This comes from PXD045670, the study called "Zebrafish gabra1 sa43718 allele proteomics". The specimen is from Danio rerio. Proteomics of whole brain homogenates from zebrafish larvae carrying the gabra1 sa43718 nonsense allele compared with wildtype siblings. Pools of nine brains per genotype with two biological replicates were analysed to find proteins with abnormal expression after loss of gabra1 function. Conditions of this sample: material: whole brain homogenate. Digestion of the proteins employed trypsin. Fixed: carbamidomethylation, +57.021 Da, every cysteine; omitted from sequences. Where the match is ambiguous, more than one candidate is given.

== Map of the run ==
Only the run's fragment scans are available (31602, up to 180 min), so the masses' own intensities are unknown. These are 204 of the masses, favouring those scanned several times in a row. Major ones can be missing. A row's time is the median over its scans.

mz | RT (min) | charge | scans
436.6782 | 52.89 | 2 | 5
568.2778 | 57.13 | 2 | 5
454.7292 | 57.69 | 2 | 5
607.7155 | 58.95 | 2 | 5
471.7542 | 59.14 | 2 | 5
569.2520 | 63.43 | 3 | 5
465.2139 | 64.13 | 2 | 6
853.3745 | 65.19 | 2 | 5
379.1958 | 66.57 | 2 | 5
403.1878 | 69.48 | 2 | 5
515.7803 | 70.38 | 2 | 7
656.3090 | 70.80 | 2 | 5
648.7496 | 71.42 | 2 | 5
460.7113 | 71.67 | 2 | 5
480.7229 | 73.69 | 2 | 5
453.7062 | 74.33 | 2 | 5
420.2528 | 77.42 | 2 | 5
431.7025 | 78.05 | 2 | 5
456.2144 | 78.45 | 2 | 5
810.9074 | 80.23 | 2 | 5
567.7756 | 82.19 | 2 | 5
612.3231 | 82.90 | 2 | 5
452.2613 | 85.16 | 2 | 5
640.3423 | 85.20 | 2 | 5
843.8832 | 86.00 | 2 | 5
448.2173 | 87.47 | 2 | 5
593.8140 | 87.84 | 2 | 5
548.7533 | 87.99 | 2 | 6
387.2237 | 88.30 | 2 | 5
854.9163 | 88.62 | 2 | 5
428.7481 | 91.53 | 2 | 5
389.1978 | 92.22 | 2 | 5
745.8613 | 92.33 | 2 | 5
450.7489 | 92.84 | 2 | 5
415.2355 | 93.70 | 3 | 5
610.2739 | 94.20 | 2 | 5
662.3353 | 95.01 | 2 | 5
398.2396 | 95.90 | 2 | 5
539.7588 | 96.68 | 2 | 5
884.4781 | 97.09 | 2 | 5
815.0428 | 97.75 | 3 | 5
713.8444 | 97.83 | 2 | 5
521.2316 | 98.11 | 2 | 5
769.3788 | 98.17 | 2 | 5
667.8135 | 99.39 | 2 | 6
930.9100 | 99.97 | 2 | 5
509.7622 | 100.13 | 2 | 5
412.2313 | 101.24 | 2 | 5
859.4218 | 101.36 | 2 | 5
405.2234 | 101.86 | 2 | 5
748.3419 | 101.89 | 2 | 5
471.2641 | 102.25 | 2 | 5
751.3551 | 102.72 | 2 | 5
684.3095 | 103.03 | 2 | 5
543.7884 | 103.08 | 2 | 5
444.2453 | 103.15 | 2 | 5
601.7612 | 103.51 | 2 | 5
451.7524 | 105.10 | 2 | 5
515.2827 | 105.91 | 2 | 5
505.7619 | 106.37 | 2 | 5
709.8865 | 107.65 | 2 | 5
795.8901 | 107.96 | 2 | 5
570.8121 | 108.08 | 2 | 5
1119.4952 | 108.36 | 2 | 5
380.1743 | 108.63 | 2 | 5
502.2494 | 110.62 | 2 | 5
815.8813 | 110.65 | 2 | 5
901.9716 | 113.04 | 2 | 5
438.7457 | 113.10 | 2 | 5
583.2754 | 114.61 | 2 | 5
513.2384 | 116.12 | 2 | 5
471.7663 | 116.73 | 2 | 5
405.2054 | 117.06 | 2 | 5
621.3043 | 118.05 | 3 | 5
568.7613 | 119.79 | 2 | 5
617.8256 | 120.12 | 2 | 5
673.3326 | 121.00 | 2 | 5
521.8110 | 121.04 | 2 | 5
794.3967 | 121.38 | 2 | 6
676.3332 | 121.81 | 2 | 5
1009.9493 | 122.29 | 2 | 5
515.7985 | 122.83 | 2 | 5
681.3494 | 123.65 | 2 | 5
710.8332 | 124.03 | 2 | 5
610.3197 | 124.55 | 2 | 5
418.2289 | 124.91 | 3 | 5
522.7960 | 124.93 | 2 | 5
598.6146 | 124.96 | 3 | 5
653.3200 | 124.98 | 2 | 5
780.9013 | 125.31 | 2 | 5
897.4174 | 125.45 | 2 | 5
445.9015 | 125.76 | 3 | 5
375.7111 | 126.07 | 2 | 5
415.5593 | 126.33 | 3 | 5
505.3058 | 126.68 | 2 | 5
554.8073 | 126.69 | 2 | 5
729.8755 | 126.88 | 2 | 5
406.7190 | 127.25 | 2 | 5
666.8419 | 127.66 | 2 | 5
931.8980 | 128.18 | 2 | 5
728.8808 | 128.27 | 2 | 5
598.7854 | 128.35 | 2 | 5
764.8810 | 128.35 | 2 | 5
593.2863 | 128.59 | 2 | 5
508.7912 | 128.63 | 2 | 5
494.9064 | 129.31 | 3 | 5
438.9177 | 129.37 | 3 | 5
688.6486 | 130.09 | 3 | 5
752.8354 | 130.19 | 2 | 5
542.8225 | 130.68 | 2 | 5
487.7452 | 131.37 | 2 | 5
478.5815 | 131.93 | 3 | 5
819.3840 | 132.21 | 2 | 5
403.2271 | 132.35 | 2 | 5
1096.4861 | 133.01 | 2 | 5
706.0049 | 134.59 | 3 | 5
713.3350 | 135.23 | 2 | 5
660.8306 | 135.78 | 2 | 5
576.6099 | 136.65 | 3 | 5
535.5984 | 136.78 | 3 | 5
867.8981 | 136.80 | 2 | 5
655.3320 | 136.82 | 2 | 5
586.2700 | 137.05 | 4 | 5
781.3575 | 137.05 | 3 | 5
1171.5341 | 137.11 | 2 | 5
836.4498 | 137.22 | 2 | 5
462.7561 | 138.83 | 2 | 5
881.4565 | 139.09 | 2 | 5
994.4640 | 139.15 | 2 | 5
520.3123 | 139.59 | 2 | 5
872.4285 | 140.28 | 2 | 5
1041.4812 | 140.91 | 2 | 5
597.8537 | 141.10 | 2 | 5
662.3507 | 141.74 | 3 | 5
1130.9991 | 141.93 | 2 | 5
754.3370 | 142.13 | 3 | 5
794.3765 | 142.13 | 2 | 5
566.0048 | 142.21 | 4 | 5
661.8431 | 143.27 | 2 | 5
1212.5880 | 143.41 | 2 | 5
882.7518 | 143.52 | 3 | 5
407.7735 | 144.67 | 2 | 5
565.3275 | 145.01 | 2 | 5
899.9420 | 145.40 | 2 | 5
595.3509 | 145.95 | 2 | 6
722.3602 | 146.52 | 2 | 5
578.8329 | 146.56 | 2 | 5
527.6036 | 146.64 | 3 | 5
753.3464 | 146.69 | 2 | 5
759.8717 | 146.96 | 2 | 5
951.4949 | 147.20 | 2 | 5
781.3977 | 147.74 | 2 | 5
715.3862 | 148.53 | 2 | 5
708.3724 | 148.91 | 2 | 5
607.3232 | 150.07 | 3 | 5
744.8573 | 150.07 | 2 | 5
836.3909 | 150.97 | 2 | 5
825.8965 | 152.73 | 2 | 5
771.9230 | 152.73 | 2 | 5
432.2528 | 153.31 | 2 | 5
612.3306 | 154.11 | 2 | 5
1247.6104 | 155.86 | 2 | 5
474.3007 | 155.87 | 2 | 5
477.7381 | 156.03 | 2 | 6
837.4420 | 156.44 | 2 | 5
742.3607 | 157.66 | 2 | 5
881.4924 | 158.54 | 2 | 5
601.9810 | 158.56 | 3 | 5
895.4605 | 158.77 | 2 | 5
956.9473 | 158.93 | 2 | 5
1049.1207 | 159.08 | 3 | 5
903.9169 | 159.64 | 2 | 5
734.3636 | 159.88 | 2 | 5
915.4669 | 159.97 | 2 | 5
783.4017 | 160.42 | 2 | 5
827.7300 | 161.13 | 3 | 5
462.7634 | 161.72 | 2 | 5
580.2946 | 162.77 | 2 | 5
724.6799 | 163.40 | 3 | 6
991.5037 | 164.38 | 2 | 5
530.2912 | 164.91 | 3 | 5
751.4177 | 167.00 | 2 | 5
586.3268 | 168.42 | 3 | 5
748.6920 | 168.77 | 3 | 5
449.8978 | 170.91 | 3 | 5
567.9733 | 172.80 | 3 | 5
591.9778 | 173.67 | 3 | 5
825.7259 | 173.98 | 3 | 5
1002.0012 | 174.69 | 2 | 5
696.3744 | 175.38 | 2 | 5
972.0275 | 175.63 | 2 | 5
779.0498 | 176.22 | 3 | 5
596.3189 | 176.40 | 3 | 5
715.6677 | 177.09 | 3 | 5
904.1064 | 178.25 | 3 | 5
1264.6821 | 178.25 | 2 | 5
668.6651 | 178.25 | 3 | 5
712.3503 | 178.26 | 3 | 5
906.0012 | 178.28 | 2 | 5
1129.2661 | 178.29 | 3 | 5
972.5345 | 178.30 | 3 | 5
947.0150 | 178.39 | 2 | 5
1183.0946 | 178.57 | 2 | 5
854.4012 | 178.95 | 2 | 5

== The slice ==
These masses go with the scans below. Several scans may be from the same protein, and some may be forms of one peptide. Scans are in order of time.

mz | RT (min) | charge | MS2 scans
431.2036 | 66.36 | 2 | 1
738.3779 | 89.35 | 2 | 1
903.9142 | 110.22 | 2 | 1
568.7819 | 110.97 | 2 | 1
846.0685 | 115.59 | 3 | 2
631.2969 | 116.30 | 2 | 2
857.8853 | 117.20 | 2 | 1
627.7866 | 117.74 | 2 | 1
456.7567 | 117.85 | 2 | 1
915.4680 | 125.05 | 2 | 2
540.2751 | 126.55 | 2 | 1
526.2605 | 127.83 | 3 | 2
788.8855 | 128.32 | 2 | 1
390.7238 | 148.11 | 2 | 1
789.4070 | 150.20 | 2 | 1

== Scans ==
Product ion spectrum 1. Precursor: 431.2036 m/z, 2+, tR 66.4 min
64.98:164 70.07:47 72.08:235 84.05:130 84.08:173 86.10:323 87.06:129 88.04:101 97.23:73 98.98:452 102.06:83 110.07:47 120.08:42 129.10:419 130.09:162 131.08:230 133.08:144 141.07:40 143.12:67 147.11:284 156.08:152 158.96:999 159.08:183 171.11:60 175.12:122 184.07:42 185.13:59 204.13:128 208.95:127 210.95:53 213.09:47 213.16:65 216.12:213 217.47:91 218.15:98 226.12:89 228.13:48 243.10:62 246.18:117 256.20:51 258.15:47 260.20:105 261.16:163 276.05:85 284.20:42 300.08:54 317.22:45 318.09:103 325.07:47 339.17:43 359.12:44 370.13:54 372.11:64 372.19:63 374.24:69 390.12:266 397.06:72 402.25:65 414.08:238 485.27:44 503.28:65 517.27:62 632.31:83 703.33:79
Candidate sequences:
* SAADDINR (confidence 85%)
* NDEELNK (confidence 5%)
The evidence is split between these peptides.
Source protein: Sorting nexin (snx6, F8W5C6)
Interpreted peaks for the leading candidate:
64.98 164 ?
70.07 47 ?
72.08 235 ?
84.05 130 ?
84.08 173 ?
86.10 323 imm. L/I
87.06 129 imm. N
88.04 101 imm. D
97.23 73 ?
98.98 452 ?
102.06 83 ?
110.07 47 ?
120.08 42 ?
129.10 419 ?
130.09 162 ?
131.08 230 a2
133.08 144 ?
141.07 40 b2-H2O
143.12 67 ?
147.11 284 ?
156.08 152 ?
158.96 999 ?
159.08 183 b2
171.11 60 ?
175.12 122 y1
184.07 42 ?
185.13 59 ?
204.13 128 ?
208.95 127 ?
210.95 53 ?
213.09 47 ?
213.16 65 ?
216.12 213 ?
217.47 91 ?
218.15 98 ?
226.12 89 ?
228.13 48 ?
243.10 62 ?
246.18 117 ?
256.20 51 ?
258.15 47 ?
260.20 105 ?
261.16 163 ?
276.05 85 ?
284.20 42 ?
300.08 54 ?
317.22 45 ?
318.09 103 ?
325.07 47 ?
339.17 43 ?
359.12 44 ?
370.13 54 ?
372.11 64 ?
372.19 63 ?
374.24 69 ?
390.12 266 ?
397.06 72 ?
402.25 65 y3
414.08 238 ?
485.27 44 ?
503.28 65 ?
517.27 62 y4
632.31 83 ?
703.33 79 y6

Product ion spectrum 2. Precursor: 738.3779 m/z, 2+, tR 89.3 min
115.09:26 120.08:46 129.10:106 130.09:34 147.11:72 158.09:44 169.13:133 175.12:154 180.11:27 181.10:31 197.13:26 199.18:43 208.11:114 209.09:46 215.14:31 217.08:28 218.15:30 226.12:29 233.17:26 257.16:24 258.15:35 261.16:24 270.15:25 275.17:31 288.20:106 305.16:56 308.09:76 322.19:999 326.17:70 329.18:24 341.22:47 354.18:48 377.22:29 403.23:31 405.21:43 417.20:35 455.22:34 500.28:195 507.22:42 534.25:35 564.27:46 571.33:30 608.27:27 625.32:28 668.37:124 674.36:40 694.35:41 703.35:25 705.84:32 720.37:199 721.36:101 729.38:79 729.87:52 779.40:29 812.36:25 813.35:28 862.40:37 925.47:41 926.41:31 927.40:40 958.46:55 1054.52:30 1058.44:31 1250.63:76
Candidate sequences:
* QPPVEEQPAPQQK (confidence 99%)
Source protein: Synapsin-1 (syn2b, A0A0R4IJU5)
Interpreted peaks:
115.09 26 ?
120.08 46 ?
129.10 106 y1-H2O
130.09 34 y1-NH3
147.11 72 y1
158.09 44 ?
169.13 133 ?
175.12 154 ?
180.11 27 ?
181.10 31 ?
197.13 26 ?
199.18 43 ?
208.11 114 b2-H2O
209.09 46 b2-NH3
215.14 31 ?
217.08 28 ?
218.15 30 ?
226.12 29 b2
233.17 26 ?
257.16 24 y2-H2O
258.15 35 y2-NH3
261.16 24 ?
270.15 25 ?
275.17 31 y2
288.20 106 ?
305.16 56 b3-H2O
308.09 76 ?
322.19 999 ?
326.17 70 int(PVE)
329.18 24 ?
341.22 47 ?
354.18 48 int(PQQ)
377.22 29 ?
403.23 31 y3
405.21 43 b4-NH3
417.20 35 ?
455.22 34 int(PVEE)
500.28 195 y4
507.22 42 ?
534.25 35 b5-NH3
564.27 46 ?
571.33 30 y5
608.27 27 ?
625.32 28 ?
668.37 124 y6
674.36 40 y12++
694.35 41 ?
703.35 25 ?
705.84 32 ?
720.37 199 ?
721.36 101 ?
729.38 79 precursor-H2O++
729.87 52 precursor-NH3++
779.40 29 y7-NH3
812.36 25 ?
813.35 28 ?
862.40 37 ?
925.47 41 y8
926.41 31 ?
927.40 40 ?
958.46 55 b9-H2O
1054.52 30 y9
1058.44 31 ?
1250.63 76 y11

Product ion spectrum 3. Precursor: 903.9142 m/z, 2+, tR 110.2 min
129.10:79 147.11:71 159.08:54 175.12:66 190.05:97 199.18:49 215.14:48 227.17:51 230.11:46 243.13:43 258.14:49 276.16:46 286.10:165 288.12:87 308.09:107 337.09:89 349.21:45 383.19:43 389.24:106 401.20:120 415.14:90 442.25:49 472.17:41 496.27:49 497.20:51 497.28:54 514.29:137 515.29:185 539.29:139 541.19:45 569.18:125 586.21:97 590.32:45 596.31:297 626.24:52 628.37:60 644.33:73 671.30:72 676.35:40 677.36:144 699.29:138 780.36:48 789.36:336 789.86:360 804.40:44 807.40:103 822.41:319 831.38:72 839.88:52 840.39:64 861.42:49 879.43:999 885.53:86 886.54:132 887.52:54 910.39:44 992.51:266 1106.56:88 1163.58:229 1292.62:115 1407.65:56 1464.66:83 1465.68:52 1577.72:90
Candidate sequences:
* AGTP[+15.9949]GDEGNIGPEGPP[+15.9949]GPR (confidence 70%)
Source protein: Uncharacterized protein isoform X1 (LOC100537277, A0AC58HZS9), if the peptide is right
Interpreted peaks:
129.10 79 ?
147.11 71 ?
159.08 54 int(GT)
175.12 66 y1
190.05 97 ?
199.18 49 ?
215.14 48 ?
227.17 51 ?
230.11 46 b3
243.13 43 ?
258.14 49 ?
276.16 46 ?
286.10 165 int(P[+15.9949]GD)
288.12 87 ?
308.09 107 ?
337.09 89 ?
349.21 45 ?
383.19 43 ?
389.24 106 ?
401.20 120 ?
415.14 90 int(P[+15.9949]GDE)
442.25 49 ?
472.17 41 int(P[+15.9949]GDEG)
496.27 49 ?
497.20 51 b6-H2O
497.28 54 ?
514.29 137 ?
515.29 185 ?
539.29 139 y5
541.19 45 ?
569.18 125 ?
586.21 97 int(P[+15.9949]GDEGN)
590.32 45 ?
596.31 297 y6
626.24 52 b7-H2O
628.37 60 ?
644.33 73 ?
671.30 72 ?
676.35 40 ?
677.36 144 ?
699.29 138 ?
780.36 48 y16-H2O++
789.36 336 y16++
789.86 360 y16++ 13C
804.40 44 y8-H2O
807.40 103 ?
822.41 319 y8
831.38 72 y17-NH3++
839.88 52 y17++
840.39 64 y17++ 13C
861.42 49 y9-H2O
879.43 999 y9
885.53 86 ?
886.54 132 ?
887.52 54 ?
910.39 44 b10-H2O
992.51 266 y10
1106.56 88 y11
1163.58 229 y12
1292.62 115 y13
1407.65 56 y14
1464.66 83 y15
1465.68 52 ?
1577.72 90 y16

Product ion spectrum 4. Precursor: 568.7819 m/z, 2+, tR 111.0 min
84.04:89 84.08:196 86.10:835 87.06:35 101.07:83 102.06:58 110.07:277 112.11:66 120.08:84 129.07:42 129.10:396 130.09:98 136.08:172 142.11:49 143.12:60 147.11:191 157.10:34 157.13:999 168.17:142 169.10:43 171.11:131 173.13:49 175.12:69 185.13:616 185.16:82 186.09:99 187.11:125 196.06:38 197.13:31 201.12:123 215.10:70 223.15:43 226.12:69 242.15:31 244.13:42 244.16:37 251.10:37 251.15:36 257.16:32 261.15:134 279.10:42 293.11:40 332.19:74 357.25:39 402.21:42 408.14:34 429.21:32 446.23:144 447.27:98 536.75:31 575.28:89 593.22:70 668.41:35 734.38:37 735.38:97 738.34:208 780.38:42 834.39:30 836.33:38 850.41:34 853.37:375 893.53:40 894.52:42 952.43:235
Candidate sequences:
* ALVDYENANK (confidence 99%)
Source protein: Sorting nexin (snx6, F8W5C6)
Interpreted peaks:
84.04 89 imm. E-H2O
84.08 196 imm. K-NH3
86.10 835 imm. L/I
87.06 35 imm. N
101.07 83 ?
102.06 58 imm. E
110.07 277 ?
112.11 66 ?
120.08 84 ?
129.07 42 ?
129.10 396 y1-H2O
130.09 98 y1-NH3
136.08 172 imm. Y
142.11 49 ?
143.12 60 ?
147.11 191 y1
157.10 34 ?
157.13 999 a2
168.17 142 ?
169.10 43 ?
171.11 131 ?
173.13 49 ?
175.12 69 ?
185.13 616 b2
185.16 82 ?
186.09 99 int(NA)
187.11 125 int(VD-CO)
196.06 38 ?
197.13 31 ?
201.12 123 ?
215.10 70 int(VD)
223.15 43 ?
226.12 69 ?
242.15 31 ?
244.13 42 y2-NH3
244.16 37 ?
251.10 37 int(DY-CO)
251.15 36 ?
257.16 32 ?
261.15 134 y2
279.10 42 int(DY)
293.11 40 int(YE)
332.19 74 y3
357.25 39 ?
402.21 42 ?
408.14 34 int(DYE)
429.21 32 y4-NH3
446.23 144 y4
447.27 98 ?
536.75 31 ?
575.28 89 y5
593.22 70 ?
668.41 35 ?
734.38 37 ?
735.38 97 ?
738.34 208 y6
780.38 42 ?
834.39 30 ?
836.33 38 y7-NH3
850.41 34 ?
853.37 375 y7
893.53 40 ?
894.52 42 ?
952.43 235 y8

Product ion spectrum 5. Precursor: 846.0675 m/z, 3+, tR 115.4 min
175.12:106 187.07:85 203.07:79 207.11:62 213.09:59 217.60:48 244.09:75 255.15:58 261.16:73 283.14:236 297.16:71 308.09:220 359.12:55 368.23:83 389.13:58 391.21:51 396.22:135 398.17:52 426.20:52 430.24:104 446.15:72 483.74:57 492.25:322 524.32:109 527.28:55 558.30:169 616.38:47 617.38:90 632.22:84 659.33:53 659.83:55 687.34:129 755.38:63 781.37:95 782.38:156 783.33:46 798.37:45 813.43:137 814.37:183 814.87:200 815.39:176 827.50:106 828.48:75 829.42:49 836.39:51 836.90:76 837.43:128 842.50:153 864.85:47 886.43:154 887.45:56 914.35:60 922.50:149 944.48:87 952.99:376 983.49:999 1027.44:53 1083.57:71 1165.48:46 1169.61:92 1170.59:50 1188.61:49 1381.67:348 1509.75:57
Candidate sequences:
* ADSDQDPGQIKPDSVPAQEQSPAR (confidence 99%)
Source protein: Synapsin-1 (syn2b, A0A0R4IJU5)
Interpreted peaks:
175.12 106 y1
187.07 85 b2
203.07 79 int(DS)
207.11 62 y4-NH3++
213.09 59 int(DP)
217.60 48 ?
244.09 75 int(DQ)
255.15 58 ?
261.16 73 ?
283.14 236 int(PGQ)
297.16 71 int(PAQ)
308.09 220 ?
359.12 55 int(DQD)
368.23 83 ?
389.13 58 b4
391.21 51 ?
396.22 135 int(PGQI)
398.17 52 int(QDPG)
426.20 52 int(PAQE)
430.24 104 y4
446.15 72 int(DSDQ)
483.74 57 y9-NH3++
492.25 322 y9++
524.32 109 int(PGQIK)
527.28 55 ?
558.30 169 y5
616.38 47 ?
617.38 90 ?
632.22 84 b6
659.33 53 ?
659.83 55 ?
687.34 129 y6
755.38 63 y14++
781.37 95 ?
782.38 156 ?
783.33 46 ?
798.37 45 y7-NH3
813.43 137 ?
814.37 183 ?
814.87 200 ?
815.39 176 y7
827.50 106 ?
828.48 75 ?
829.42 49 ?
836.39 51 ?
836.90 76 ?
837.43 128 ?
842.50 153 ?
864.85 47 ?
886.43 154 y8
887.45 56 ?
914.35 60 b9
922.50 149 ?
944.48 87 y18-NH3++
952.99 376 y18++
983.49 999 y9
1027.44 53 b10
1083.57 71 ?
1165.48 46 ?
1169.61 92 y11
1170.59 50 ?
1188.61 49 ?
1381.67 348 y13
1509.75 57 y14

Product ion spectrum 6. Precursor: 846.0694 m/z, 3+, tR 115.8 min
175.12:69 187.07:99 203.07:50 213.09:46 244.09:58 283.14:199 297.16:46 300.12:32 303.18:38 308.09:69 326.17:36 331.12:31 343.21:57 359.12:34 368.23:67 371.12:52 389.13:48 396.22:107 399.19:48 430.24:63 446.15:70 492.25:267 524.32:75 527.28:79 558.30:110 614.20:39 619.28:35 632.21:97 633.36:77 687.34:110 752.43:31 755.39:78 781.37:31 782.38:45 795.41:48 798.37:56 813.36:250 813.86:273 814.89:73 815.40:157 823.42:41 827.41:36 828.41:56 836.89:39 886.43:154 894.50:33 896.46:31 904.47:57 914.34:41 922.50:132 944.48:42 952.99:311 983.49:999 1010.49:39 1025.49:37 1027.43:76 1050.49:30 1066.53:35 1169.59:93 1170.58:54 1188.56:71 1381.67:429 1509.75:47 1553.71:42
Same precursor as scan 5 and at about the same time. The peaks in common include that scan's y8, y9, y9++, y11, y13, y14, y14++ and y18++.
Candidate sequences:
* ADSDQDPGQIKPDSVPAQEQSPAR (confidence 99%)
Source protein: Synapsin-1 (syn2b, A0A0R4IJU5)
Interpreted peaks:
175.12 69 y1
187.07 99 b2
203.07 50 int(DS)
213.09 46 int(DP)
244.09 58 int(DQ)
283.14 199 int(PGQ)
297.16 46 int(PAQ)
300.12 32 int(PDS)
303.18 38 ?
308.09 69 ?
326.17 36 ?
331.12 31 int(SDQ)
343.21 57 y3
359.12 34 int(DQD)
368.23 67 ?
371.12 52 b4-H2O
389.13 48 b4
396.22 107 int(PGQI)
399.19 48 ?
430.24 63 y4
446.15 70 int(DSDQ)
492.25 267 y9++
524.32 75 int(PGQIK)
527.28 79 ?
558.30 110 y5
614.20 39 b6-H2O
619.28 35 ?
632.21 97 b6
633.36 77 ?
687.34 110 y6
752.43 31 ?
755.39 78 y14++
781.37 31 ?
782.38 45 ?
795.41 48 ?
798.37 56 y7-NH3
813.36 250 ?
813.86 273 ?
814.89 73 ?
815.40 157 y7
823.42 41 ?
827.41 36 ?
828.41 56 ?
836.89 39 ?
886.43 154 y8
894.50 33 ?
896.46 31 ?
904.47 57 y17++
914.34 41 b9
922.50 132 ?
944.48 42 y18-NH3++
952.99 311 y18++
983.49 999 y9
1010.49 39 y19++
1025.49 37 ?
1027.43 76 b10
1050.49 30 ?
1066.53 35 ?
1169.59 93 y11
1170.58 54 ?
1188.56 71 ?
1381.67 429 y13
1509.75 47 y14
1553.71 42 b15

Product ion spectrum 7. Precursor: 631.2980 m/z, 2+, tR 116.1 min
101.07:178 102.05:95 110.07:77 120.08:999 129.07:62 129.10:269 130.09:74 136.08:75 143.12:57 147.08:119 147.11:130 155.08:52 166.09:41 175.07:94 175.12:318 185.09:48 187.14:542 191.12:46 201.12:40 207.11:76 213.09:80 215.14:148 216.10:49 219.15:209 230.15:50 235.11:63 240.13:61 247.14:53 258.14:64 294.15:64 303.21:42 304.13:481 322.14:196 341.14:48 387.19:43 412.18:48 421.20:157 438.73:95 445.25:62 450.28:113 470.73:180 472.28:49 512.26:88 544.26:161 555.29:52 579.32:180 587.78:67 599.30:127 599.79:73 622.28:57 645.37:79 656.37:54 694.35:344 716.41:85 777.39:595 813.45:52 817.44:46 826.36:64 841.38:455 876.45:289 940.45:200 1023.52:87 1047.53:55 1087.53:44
Candidate sequences:
* SSFVM[+15.9949]DEFKR (confidence 99%)
Source protein: Elongation factor 1-gamma (eef1g, Q6PE25)
Interpreted peaks:
101.07 178 ?
102.05 95 imm. E
110.07 77 ?
120.08 999 imm. F
129.07 62 ?
129.10 269 ?
130.09 74 ?
136.08 75 ?
143.12 57 ?
147.08 119 a2
147.11 130 ?
155.08 52 ?
166.09 41 ?
175.07 94 b2
175.12 318 y1
185.09 48 ?
187.14 542 ?
191.12 46 ?
201.12 40 ?
207.11 76 int(SF-CO)
213.09 80 ?
215.14 148 ?
216.10 49 ?
219.15 209 int(FV-CO)
230.15 50 ?
235.11 63 int(SF)
240.13 61 ?
247.14 53 int(FV)
258.14 64 ?
294.15 64 a3
303.21 42 y2
304.13 481 b3-H2O
322.14 196 b3
341.14 48 ?
387.19 43 ?
412.18 48 ?
421.20 157 y6++
438.73 95 y7-CH4SO++
445.25 62 ?
450.28 113 y3
470.73 180 y7++
472.28 49 ?
512.26 88 y8-CH4SO++
544.26 161 y8++
555.29 52 ?
579.32 180 y4
587.78 67 y9++
599.30 127 precursor-CH4SO++
599.79 73 ?
622.28 57 ?
645.37 79 ?
656.37 54 ?
694.35 344 y5
716.41 85 ?
777.39 595 y6-CH4SO
813.45 52 ?
817.44 46 ?
826.36 64 ?
841.38 455 y6
876.45 289 y7-CH4SO
940.45 200 y7
1023.52 87 y8-CH4SO
1047.53 55 ?
1087.53 44 y8

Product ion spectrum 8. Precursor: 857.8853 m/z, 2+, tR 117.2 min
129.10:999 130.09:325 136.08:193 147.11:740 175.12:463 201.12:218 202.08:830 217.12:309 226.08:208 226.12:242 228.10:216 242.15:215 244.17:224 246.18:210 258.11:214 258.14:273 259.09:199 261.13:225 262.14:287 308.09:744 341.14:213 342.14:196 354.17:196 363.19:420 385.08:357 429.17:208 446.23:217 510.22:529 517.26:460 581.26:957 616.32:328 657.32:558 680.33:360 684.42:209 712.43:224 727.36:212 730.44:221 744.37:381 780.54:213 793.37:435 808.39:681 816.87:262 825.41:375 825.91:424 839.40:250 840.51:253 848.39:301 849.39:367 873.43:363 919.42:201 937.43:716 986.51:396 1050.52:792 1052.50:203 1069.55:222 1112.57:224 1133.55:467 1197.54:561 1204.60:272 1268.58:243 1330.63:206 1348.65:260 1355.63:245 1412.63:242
Candidate sequences:
* SNTGSAM[+15.9949]LEQVAM[+15.9949]TDK (confidence 99%)
Source protein: Synapsin-1 (syn2b, A0A0R4IJU5)
Interpreted peaks:
129.10 999 y1-H2O
130.09 325 y1-NH3
136.08 193 ?
147.11 740 y1
175.12 463 ?
201.12 218 ?
202.08 830 b2
217.12 309 ?
226.08 208 ?
226.12 242 ?
228.10 216 ?
242.15 215 ?
244.17 224 ?
246.18 210 ?
258.11 214 ?
258.14 273 ?
259.09 199 ?
261.13 225 ?
262.14 287 y2
308.09 744 ?
341.14 213 ?
342.14 196 b4-H2O
354.17 196 ?
363.19 420 y3
385.08 357 ?
429.17 208 b5-H2O
446.23 217 y4-CH4SO
510.22 529 y4
517.26 460 y5-CH4SO
581.26 957 y5
616.32 328 y6-CH4SO
657.32 558 ?
680.33 360 y6
684.42 209 ?
712.43 224 ?
727.36 212 ?
730.44 221 ?
744.37 381 ?
780.54 213 ?
793.37 435 ?
808.39 681 y7
816.87 262 ?
825.41 375 ?
825.91 424 ?
839.40 250 ?
840.51 253 ?
848.39 301 ?
849.39 367 ?
873.43 363 y8-CH4SO
919.42 201 y8-H2O
937.43 716 y8
986.51 396 y9-CH4SO
1050.52 792 y9
1052.50 203 ?
1069.55 222 ?
1112.57 224 ?
1133.55 467 y10-CH4SO
1197.54 561 y10
1204.60 272 ?
1268.58 243 y11
1330.63 206 ?
1348.65 260 y13-CH4SO
1355.63 245 y12
1412.63 242 y13

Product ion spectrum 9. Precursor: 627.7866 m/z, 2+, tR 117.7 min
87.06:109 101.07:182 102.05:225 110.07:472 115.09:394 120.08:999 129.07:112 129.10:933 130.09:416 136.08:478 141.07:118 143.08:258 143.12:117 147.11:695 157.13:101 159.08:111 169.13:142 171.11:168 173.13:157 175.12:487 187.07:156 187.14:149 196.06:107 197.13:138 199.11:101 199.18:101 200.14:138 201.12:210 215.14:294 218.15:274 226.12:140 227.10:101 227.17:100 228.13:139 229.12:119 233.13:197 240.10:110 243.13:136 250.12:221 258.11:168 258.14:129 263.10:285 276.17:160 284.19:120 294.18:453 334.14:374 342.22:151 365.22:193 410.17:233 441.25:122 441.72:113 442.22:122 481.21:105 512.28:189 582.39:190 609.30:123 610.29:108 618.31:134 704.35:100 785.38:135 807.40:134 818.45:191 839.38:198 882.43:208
Candidate sequences:
* AADDPSM[+15.9949]YQLK (confidence 99%)
Source protein: Talin-2 isoform X1 (tln2b, A0AC58IZ10)
Interpreted peaks:
87.06 109 ?
101.07 182 imm. Q
102.05 225 ?
110.07 472 ?
115.09 394 a2
120.08 999 ?
129.07 112 ?
129.10 933 y1-H2O
130.09 416 y1-NH3
136.08 478 imm. Y
141.07 118 ?
143.08 258 b2
143.12 117 ?
147.11 695 y1
157.13 101 ?
159.08 111 ?
169.13 142 ?
171.11 168 ?
173.13 157 ?
175.12 487 ?
187.07 156 ?
187.14 149 ?
196.06 107 ?
197.13 138 ?
199.11 101 ?
199.18 101 ?
200.14 138 ?
201.12 210 ?
215.14 294 ?
218.15 274 ?
226.12 140 ?
227.10 101 ?
227.17 100 ?
228.13 139 ?
229.12 119 ?
233.13 197 ?
240.10 110 b3-H2O
243.13 136 ?
250.12 221 ?
258.11 168 b3
258.14 129 ?
263.10 285 ?
276.17 160 ?
284.19 120 ?
294.18 453 ?
334.14 374 ?
342.22 151 ?
365.22 193 ?
410.17 233 ?
441.25 122 ?
441.72 113 y7++
442.22 122 y7++ 13C
481.21 105 ?
512.28 189 ?
582.39 190 ?
609.30 123 ?
610.29 108 ?
618.31 134 ?
704.35 100 ?
785.38 135 y6
807.40 134 ?
818.45 191 ?
839.38 198 ?
882.43 208 y7

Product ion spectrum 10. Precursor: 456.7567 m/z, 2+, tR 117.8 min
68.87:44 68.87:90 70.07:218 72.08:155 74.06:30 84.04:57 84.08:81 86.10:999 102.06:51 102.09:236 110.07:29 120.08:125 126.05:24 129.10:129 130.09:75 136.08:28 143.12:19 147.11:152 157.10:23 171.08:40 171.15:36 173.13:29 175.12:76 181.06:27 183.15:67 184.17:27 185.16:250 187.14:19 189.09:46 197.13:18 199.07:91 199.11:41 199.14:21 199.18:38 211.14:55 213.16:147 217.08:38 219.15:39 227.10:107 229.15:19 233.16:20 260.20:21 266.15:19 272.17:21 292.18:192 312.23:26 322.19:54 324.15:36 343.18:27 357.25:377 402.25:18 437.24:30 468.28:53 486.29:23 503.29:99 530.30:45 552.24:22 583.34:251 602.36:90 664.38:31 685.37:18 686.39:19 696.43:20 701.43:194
Candidate sequences:
* ESLPEPIK (confidence 99%)
Source protein: Synapsin-1 (syn2b, A0A0R4IJU5)
Interpreted peaks:
68.87 44 ?
68.87 90 ?
70.07 218 imm. P
72.08 155 ?
74.06 30 ?
84.04 57 imm. E-H2O
84.08 81 imm. K-NH3
86.10 999 imm. L/I
102.06 51 a1
102.09 236 ?
110.07 29 ?
120.08 125 ?
126.05 24 ?
129.10 129 y1-H2O
130.09 75 y1-NH3
136.08 28 ?
143.12 19 ?
147.11 152 y1
157.10 23 ?
171.08 40 ?
171.15 36 ?
173.13 29 ?
175.12 76 ?
181.06 27 ?
183.15 67 int(LP-CO)
184.17 27 ?
185.16 250 ?
187.14 19 ?
189.09 46 a2
197.13 18 ?
199.07 91 b2-H2O
199.11 41 int(PE-CO)
199.14 21 ?
199.18 38 ?
211.14 55 int(LP)
213.16 147 ?
217.08 38 b2
219.15 39 ?
227.10 107 int(PE)
229.15 19 ?
233.16 20 ?
260.20 21 y2
266.15 19 ?
272.17 21 ?
292.18 192 y5++
312.23 26 ?
322.19 54 ?
324.15 36 int(PEP)
343.18 27 ?
357.25 377 y3
402.25 18 ?
437.24 30 int(LPEP)
468.28 53 y4-H2O
486.29 23 y4
503.29 99 ?
530.30 45 ?
552.24 22 ?
583.34 251 y5
602.36 90 ?
664.38 31 ?
685.37 18 ?
686.39 19 ?
696.43 20 y6
701.43 194 ?

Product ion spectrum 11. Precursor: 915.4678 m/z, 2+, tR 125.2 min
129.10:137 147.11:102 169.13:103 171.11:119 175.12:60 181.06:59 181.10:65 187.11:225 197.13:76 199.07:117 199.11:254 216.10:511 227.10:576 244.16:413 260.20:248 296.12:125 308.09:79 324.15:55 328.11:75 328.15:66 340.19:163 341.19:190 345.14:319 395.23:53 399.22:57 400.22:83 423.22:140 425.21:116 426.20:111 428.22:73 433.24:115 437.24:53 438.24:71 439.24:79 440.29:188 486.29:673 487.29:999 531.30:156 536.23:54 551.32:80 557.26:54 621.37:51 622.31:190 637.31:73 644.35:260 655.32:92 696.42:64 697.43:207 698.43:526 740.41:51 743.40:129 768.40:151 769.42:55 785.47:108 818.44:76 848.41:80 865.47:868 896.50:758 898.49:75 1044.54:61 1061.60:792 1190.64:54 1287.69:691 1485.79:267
Candidate sequences:
* SQEPTPEPVPAQEPVPK (confidence 99%)
Source protein: a variant or close relative of Synapsin-1 (syn2b, A0A0R4IJU5)
Interpreted peaks:
129.10 137 y1-H2O
147.11 102 y1
169.13 103 ?
171.11 119 ?
175.12 60 ?
181.06 59 ?
181.10 65 ?
187.11 225 ?
197.13 76 ?
199.07 117 b2-NH3
199.11 254 ?
216.10 511 b2
227.10 576 ?
244.16 413 y2
260.20 248 ?
296.12 125 ?
308.09 79 ?
324.15 55 int(PEP)
328.11 75 b3-NH3
328.15 66 int(EPT)
340.19 163 ?
341.19 190 ?
345.14 319 b3
395.23 53 ?
399.22 57 ?
400.22 83 ?
423.22 140 int(PEPV)
425.21 116 ?
426.20 111 int(PAQE)
428.22 73 ?
433.24 115 y8++
437.24 53 ?
438.24 71 ?
439.24 79 ?
440.29 188 y4
486.29 673 ?
487.29 999 ?
531.30 156 y10++
536.23 54 ?
551.32 80 y5-H2O
557.26 54 ?
621.37 51 ?
622.31 190 ?
637.31 73 ?
644.35 260 y12++
655.32 92 ?
696.42 64 ?
697.43 207 ?
698.43 526 ?
740.41 51 ?
743.40 129 y14++
768.40 151 ?
769.42 55 ?
785.47 108 ?
818.44 76 ?
848.41 80 ?
865.47 868 y8
896.50 758 ?
898.49 75 ?
1044.54 61 ?
1061.60 792 y10
1190.64 54 y11
1287.69 691 y12
1485.79 267 y14

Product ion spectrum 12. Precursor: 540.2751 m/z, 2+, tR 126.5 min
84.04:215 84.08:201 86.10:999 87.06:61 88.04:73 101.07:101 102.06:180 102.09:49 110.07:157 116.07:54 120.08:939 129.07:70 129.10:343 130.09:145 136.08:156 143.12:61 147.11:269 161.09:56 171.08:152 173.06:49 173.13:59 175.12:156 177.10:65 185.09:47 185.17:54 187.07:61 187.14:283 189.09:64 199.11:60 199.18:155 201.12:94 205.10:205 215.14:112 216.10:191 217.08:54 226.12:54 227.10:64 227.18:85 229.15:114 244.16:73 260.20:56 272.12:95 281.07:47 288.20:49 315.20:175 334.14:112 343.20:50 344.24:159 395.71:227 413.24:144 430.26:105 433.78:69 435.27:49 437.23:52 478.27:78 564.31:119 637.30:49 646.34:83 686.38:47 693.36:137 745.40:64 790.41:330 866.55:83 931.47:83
Candidate sequences:
* STTPEEFIR (confidence 90%)
Source protein: Talin-2 isoform X1 (tln2b, A0AC58IZ10)
Interpreted peaks:
84.04 215 imm. E-H2O
84.08 201 ?
86.10 999 imm. L/I
87.06 61 ?
88.04 73 ?
101.07 101 ?
102.06 180 imm. E
102.09 49 ?
110.07 157 ?
116.07 54 ?
120.08 939 imm. F
129.07 70 ?
129.10 343 ?
130.09 145 ?
136.08 156 ?
143.12 61 ?
147.11 269 ?
161.09 56 a2
171.08 152 b2-H2O
173.06 49 ?
173.13 59 ?
175.12 156 y1
177.10 65 ?
185.09 47 ?
185.17 54 ?
187.07 61 ?
187.14 283 ?
189.09 64 b2
199.11 60 ?
199.18 155 ?
201.12 94 ?
205.10 205 ?
215.14 112 ?
216.10 191 ?
217.08 54 ?
226.12 54 ?
227.10 64 ?
227.18 85 ?
229.15 114 ?
244.16 73 ?
260.20 56 ?
272.12 95 b3-H2O
281.07 47 ?
288.20 49 y2
315.20 175 ?
334.14 112 ?
343.20 50 ?
344.24 159 ?
395.71 227 y6++
413.24 144 ?
430.26 105 ?
433.78 69 ?
435.27 49 y3
437.23 52 y7-H2O++
478.27 78 ?
564.31 119 y4
637.30 49 ?
646.34 83 ?
686.38 47 ?
693.36 137 y5
745.40 64 ?
790.41 330 y6
866.55 83 ?
931.47 83 ?

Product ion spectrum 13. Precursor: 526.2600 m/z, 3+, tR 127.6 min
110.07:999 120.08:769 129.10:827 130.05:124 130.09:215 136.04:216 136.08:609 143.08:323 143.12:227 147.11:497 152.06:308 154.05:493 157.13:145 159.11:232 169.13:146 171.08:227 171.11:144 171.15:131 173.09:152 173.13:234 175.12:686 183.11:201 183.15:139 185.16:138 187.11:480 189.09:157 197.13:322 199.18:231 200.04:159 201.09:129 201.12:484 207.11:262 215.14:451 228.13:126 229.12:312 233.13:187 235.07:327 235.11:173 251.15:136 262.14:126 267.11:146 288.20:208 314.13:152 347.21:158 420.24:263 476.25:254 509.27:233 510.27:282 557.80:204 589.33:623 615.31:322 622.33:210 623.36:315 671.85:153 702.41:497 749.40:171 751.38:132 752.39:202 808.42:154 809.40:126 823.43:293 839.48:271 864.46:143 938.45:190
Candidate sequences:
* SM[+15.9949]LDSSTHLLETAR (confidence 99%)
Source protein: Talin-2 isoform X1 (tln2b, A0AC58IZ10)
Interpreted peaks:
110.07 999 imm. H
120.08 769 ?
129.10 827 ?
130.05 124 ?
130.09 215 ?
136.04 216 ?
136.08 609 ?
143.08 323 ?
143.12 227 ?
147.11 497 ?
152.06 308 ?
154.05 493 ?
157.13 145 ?
159.11 232 ?
169.13 146 ?
171.08 227 b2-CH4SO
171.11 144 ?
171.15 131 ?
173.09 152 ?
173.13 234 ?
175.12 686 y1
183.11 201 ?
183.15 139 ?
185.16 138 ?
187.11 480 ?
189.09 157 ?
197.13 322 ?
199.18 231 ?
200.04 159 ?
201.09 129 ?
201.12 484 ?
207.11 262 ?
215.14 451 ?
228.13 126 ?
229.12 312 ?
233.13 187 ?
235.07 327 b2
235.11 173 ?
251.15 136 ?
262.14 126 ?
267.11 146 ?
288.20 208 ?
314.13 152 ?
347.21 158 y3
420.24 263 y7++
476.25 254 y4
509.27 233 ?
510.27 282 ?
557.80 204 y10++
589.33 623 y5
615.31 322 y11++
622.33 210 ?
623.36 315 ?
671.85 153 y12++
702.41 497 y6
749.40 171 ?
751.38 132 ?
752.39 202 ?
808.42 154 ?
809.40 126 ?
823.43 293 ?
839.48 271 y7
864.46 143 ?
938.45 190 ?

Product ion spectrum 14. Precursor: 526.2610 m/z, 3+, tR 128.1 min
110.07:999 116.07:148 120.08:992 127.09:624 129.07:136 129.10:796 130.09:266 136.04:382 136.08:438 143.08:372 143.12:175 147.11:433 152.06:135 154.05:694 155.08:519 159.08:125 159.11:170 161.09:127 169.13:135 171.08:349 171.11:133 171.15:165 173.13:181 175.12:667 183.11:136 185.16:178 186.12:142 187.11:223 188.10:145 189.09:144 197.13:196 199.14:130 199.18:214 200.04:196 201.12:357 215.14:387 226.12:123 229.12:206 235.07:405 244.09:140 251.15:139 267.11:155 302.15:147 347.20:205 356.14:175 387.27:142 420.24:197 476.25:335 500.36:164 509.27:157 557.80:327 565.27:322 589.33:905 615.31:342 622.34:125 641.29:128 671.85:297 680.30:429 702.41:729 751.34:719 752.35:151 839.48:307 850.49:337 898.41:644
Same precursor as scan 13. Recurring here: scan 13's y4, y5, y6, y7, y7++, y10++, y11++ and y12++.
Candidate sequences:
* SM[+15.9949]LDSSTHLLETAR (confidence 99%)
Source protein: Talin-2 isoform X1 (tln2b, A0AC58IZ10)
Interpreted peaks:
110.07 999 imm. H
116.07 148 ?
120.08 992 ?
127.09 624 ?
129.07 136 ?
129.10 796 ?
130.09 266 ?
136.04 382 ?
136.08 438 ?
143.08 372 ?
143.12 175 ?
147.11 433 ?
152.06 135 ?
154.05 694 ?
155.08 519 ?
159.08 125 ?
159.11 170 ?
161.09 127 ?
169.13 135 ?
171.08 349 b2-CH4SO
171.11 133 ?
171.15 165 ?
173.13 181 ?
175.12 667 y1
183.11 136 ?
185.16 178 ?
186.12 142 ?
187.11 223 ?
188.10 145 ?
189.09 144 ?
197.13 196 ?
199.14 130 ?
199.18 214 ?
200.04 196 ?
201.12 357 ?
215.14 387 ?
226.12 123 ?
229.12 206 ?
235.07 405 b2
244.09 140 ?
251.15 139 ?
267.11 155 ?
302.15 147 ?
347.20 205 y3
356.14 175 ?
387.27 142 ?
420.24 197 y7++
476.25 335 y4
500.36 164 ?
509.27 157 ?
557.80 327 y10++
565.27 322 ?
589.33 905 y5
615.31 342 y11++
622.34 125 ?
641.29 128 ?
671.85 297 y12++
680.30 429 ?
702.41 729 y6
751.34 719 ?
752.35 151 ?
839.48 307 y7
850.49 337 ?
898.41 644 ?
Another precursor seems to contribute: GPFADENFR (2+), giving b2 = 155.08, b3 = 302.15, y4 = 565.27, y5 = 680.30, y6 = 751.34, y7 = 898.41

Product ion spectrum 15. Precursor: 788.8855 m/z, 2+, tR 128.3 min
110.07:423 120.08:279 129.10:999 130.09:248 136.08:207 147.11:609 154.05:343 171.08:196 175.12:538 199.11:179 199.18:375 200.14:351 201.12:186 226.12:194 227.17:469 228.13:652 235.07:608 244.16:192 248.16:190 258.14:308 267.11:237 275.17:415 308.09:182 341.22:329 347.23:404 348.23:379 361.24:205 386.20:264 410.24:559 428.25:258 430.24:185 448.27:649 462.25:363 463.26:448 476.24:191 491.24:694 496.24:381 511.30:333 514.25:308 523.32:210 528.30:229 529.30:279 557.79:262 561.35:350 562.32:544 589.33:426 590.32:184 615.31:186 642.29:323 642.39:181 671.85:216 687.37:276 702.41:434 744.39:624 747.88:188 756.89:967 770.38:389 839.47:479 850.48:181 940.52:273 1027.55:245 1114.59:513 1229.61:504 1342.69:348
Same neutral mass as scan 13, at another charge. Shared peaks include that scan's y1, y4, y5, y6, y7, y10++, y11++ and y12++.
Candidate sequences:
* SM[+15.9949]LDSSTHLLETAR (confidence 99%)
Source protein: Talin-2 isoform X1 (tln2b, A0AC58IZ10)
Interpreted peaks:
110.07 423 imm. H
120.08 279 ?
129.10 999 ?
130.09 248 ?
136.08 207 ?
147.11 609 ?
154.05 343 ?
171.08 196 b2-CH4SO
175.12 538 y1
199.11 179 ?
199.18 375 ?
200.14 351 ?
201.12 186 ?
226.12 194 ?
227.17 469 ?
228.13 652 ?
235.07 608 b2
244.16 192 ?
248.16 190 ?
258.14 308 ?
267.11 237 ?
275.17 415 ?
308.09 182 ?
341.22 329 ?
347.23 404 ?
348.23 379 ?
361.24 205 ?
386.20 264 ?
410.24 559 ?
428.25 258 ?
430.24 185 ?
448.27 649 ?
462.25 363 y8-NH3++
463.26 448 ?
476.24 191 y4
491.24 694 ?
496.24 381 ?
511.30 333 ?
514.25 308 ?
523.32 210 ?
528.30 229 ?
529.30 279 ?
557.79 262 y10++
561.35 350 ?
562.32 544 ?
589.33 426 y5
590.32 184 ?
615.31 186 y11++
642.29 323 ?
642.39 181 ?
671.85 216 y12++
687.37 276 ?
702.41 434 y6
744.39 624 ?
747.88 188 ?
756.89 967 precursor-CH4SO++
770.38 389 ?
839.47 479 y7
850.48 181 ?
940.52 273 y8
1027.55 245 y9
1114.59 513 y10
1229.61 504 y11
1342.69 348 y12

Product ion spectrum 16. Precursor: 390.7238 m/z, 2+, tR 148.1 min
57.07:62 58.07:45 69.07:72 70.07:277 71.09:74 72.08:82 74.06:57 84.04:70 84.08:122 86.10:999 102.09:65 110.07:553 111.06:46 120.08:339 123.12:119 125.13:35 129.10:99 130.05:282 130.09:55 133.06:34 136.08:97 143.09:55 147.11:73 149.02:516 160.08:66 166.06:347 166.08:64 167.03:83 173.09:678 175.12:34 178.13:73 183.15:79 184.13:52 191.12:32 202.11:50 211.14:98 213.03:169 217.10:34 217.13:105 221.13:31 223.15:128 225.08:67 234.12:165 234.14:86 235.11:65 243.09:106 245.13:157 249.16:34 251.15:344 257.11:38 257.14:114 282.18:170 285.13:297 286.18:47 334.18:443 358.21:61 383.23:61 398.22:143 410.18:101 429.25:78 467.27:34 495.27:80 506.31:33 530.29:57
Candidate sequences:
* LTAPHNK (confidence 90%)
Source protein: Interferon-induced very large GTPase 1 (urgcp, E7F219)
Interpreted peaks:
57.07 62 ?
58.07 45 ?
69.07 72 ?
70.07 277 imm. P
71.09 74 ?
72.08 82 ?
74.06 57 imm. T
84.04 70 ?
84.08 122 imm. K-NH3
86.10 999 imm. L/I
102.09 65 ?
110.07 553 imm. H
111.06 46 ?
120.08 339 ?
123.12 119 ?
125.13 35 ?
129.10 99 y1-H2O
130.05 282 ?
130.09 55 y1-NH3
133.06 34 ?
136.08 97 ?
143.09 55 ?
147.11 73 y1
149.02 516 ?
160.08 66 ?
166.06 347 ?
166.08 64 ?
167.03 83 ?
173.09 678 ?
175.12 34 ?
178.13 73 ?
183.15 79 ?
184.13 52 ?
191.12 32 ?
202.11 50 ?
211.14 98 ?
213.03 169 ?
217.10 34 ?
217.13 105 ?
221.13 31 ?
223.15 128 ?
225.08 67 ?
234.12 165 ?
234.14 86 ?
235.11 65 ?
243.09 106 ?
245.13 157 ?
249.16 34 ?
251.15 344 ?
257.11 38 ?
257.14 114 ?
282.18 170 ?
285.13 297 ?
286.18 47 b3
334.18 443 y6++
358.21 61 ?
383.23 61 b4
398.22 143 y3
410.18 101 ?
429.25 78 ?
467.27 34 ?
495.27 80 y4
506.31 33 ?
530.29 57 ?

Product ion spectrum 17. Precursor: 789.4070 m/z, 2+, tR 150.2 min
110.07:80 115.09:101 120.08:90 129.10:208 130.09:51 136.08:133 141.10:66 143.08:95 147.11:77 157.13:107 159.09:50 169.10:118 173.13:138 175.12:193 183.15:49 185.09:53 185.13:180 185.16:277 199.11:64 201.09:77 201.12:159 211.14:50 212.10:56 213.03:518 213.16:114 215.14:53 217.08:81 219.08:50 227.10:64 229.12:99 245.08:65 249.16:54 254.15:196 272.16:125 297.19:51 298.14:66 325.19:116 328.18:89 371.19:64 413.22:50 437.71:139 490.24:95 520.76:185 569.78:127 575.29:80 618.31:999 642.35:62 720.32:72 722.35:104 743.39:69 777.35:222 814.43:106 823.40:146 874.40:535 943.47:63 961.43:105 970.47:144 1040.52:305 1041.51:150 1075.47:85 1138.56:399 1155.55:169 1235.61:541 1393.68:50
Candidate sequences:
* IASAPPAFTFGQTNR (confidence 99%)
Source protein: Elongation factor 1-gamma (eef1g, Q6PE25)
Interpreted peaks:
110.07 80 ?
115.09 101 ?
120.08 90 imm. F
129.10 208 ?
130.09 51 ?
136.08 133 ?
141.10 66 int(AP-CO)
143.08 95 ?
147.11 77 ?
157.13 107 a2
159.09 50 ?
169.10 118 int(AP)
173.13 138 ?
175.12 193 y1
183.15 49 ?
185.09 53 ?
185.13 180 b2
185.16 277 ?
199.11 64 ?
201.09 77 ?
201.12 159 ?
211.14 50 ?
212.10 56 ?
213.03 518 ?
213.16 114 ?
215.14 53 ?
217.08 81 ?
219.08 50 ?
227.10 64 ?
229.12 99 ?
245.08 65 ?
249.16 54 ?
254.15 196 b3-H2O
272.16 125 b3
297.19 51 ?
298.14 66 ?
325.19 116 b4-H2O
328.18 89 ?
371.19 64 ?
413.22 50 int(PPAF)
437.71 139 ?
490.24 95 ?
520.76 185 ?
569.78 127 y10++
575.29 80 y5
618.31 999 y11++
642.35 62 ?
720.32 72 ?
722.35 104 y6
743.39 69 ?
777.35 222 ?
814.43 106 ?
823.40 146 y7
874.40 535 ?
943.47 63 ?
961.43 105 ?
970.47 144 y8
1040.52 305 ?
1041.51 150 y9
1075.47 85 ?
1138.56 399 y10
1155.55 169 ?
1235.61 541 y11
1393.68 50 y13
Another precursor seems to contribute: AAEEAM[+15.9949]VSELDENSPGTEWER (3+), giving b2 = 143.08, y3 = 490.24, y6 = 777.35, y7 = 874.40, y8 = 961.43, y9 = 1075.47

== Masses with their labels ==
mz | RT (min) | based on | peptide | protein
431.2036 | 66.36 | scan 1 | SAADDINR | snx6
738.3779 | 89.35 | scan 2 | QPPVEEQPAPQQK | syn2b
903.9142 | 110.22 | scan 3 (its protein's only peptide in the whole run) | AGTP[+15.9949]GDEGNIGPEGPP[+15.9949]GPR (uncertain) | Uncharacterized protein isoform X1 (A0AC58HZS9), if the peptide is right (rests on one peptide)
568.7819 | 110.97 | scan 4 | ALVDYENANK | snx6
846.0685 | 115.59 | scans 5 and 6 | ADSDQDPGQIKPDSVPAQEQSPAR | syn2b
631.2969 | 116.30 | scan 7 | SSFVM[+15.9949]DEFKR | eef1g
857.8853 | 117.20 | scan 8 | SNTGSAM[+15.9949]LEQVAM[+15.9949]TDK | syn2b
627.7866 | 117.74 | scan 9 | AADDPSM[+15.9949]YQLK | tln2b
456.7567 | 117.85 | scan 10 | ESLPEPIK | syn2b
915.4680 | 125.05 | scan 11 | SQEPTPEPVPAQEPVPK | a variant or close relative of syn2b
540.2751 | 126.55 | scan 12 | STTPEEFIR | tln2b
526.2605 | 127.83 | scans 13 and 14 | SM[+15.9949]LDSSTHLLETAR | tln2b
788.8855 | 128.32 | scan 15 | SM[+15.9949]LDSSTHLLETAR | tln2b
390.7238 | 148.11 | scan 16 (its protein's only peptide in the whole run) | LTAPHNK | urgcp (rests on one peptide)
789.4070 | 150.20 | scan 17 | IASAPPAFTFGQTNR | eef1g

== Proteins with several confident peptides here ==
- Scans 1 and 4: 2 peptides of Sorting nexin (snx6, F8W5C6). These scans cover residues 241-248 and 317-326 of its 407 residues.
- Scans 2, 5, 6, 8, 10 and 11: 5 peptides of Synapsin-1 (syn2b, A0A0R4IJU5) or of its close relatives.
- Scans 7 and 17: 2 peptides of Elongation factor 1-gamma (eef1g, Q6PE25). These scans cover residues 31-45 and 291-300 of its 442 residues.
- Scans 9, 12, 13, 14 and 15: 3 peptides of Talin-2 isoform X1 (tln2b, A0AC58IZ10). These scans cover residues 1643-1656, 2142-2152 and 2206-2214 of its 2578 residues.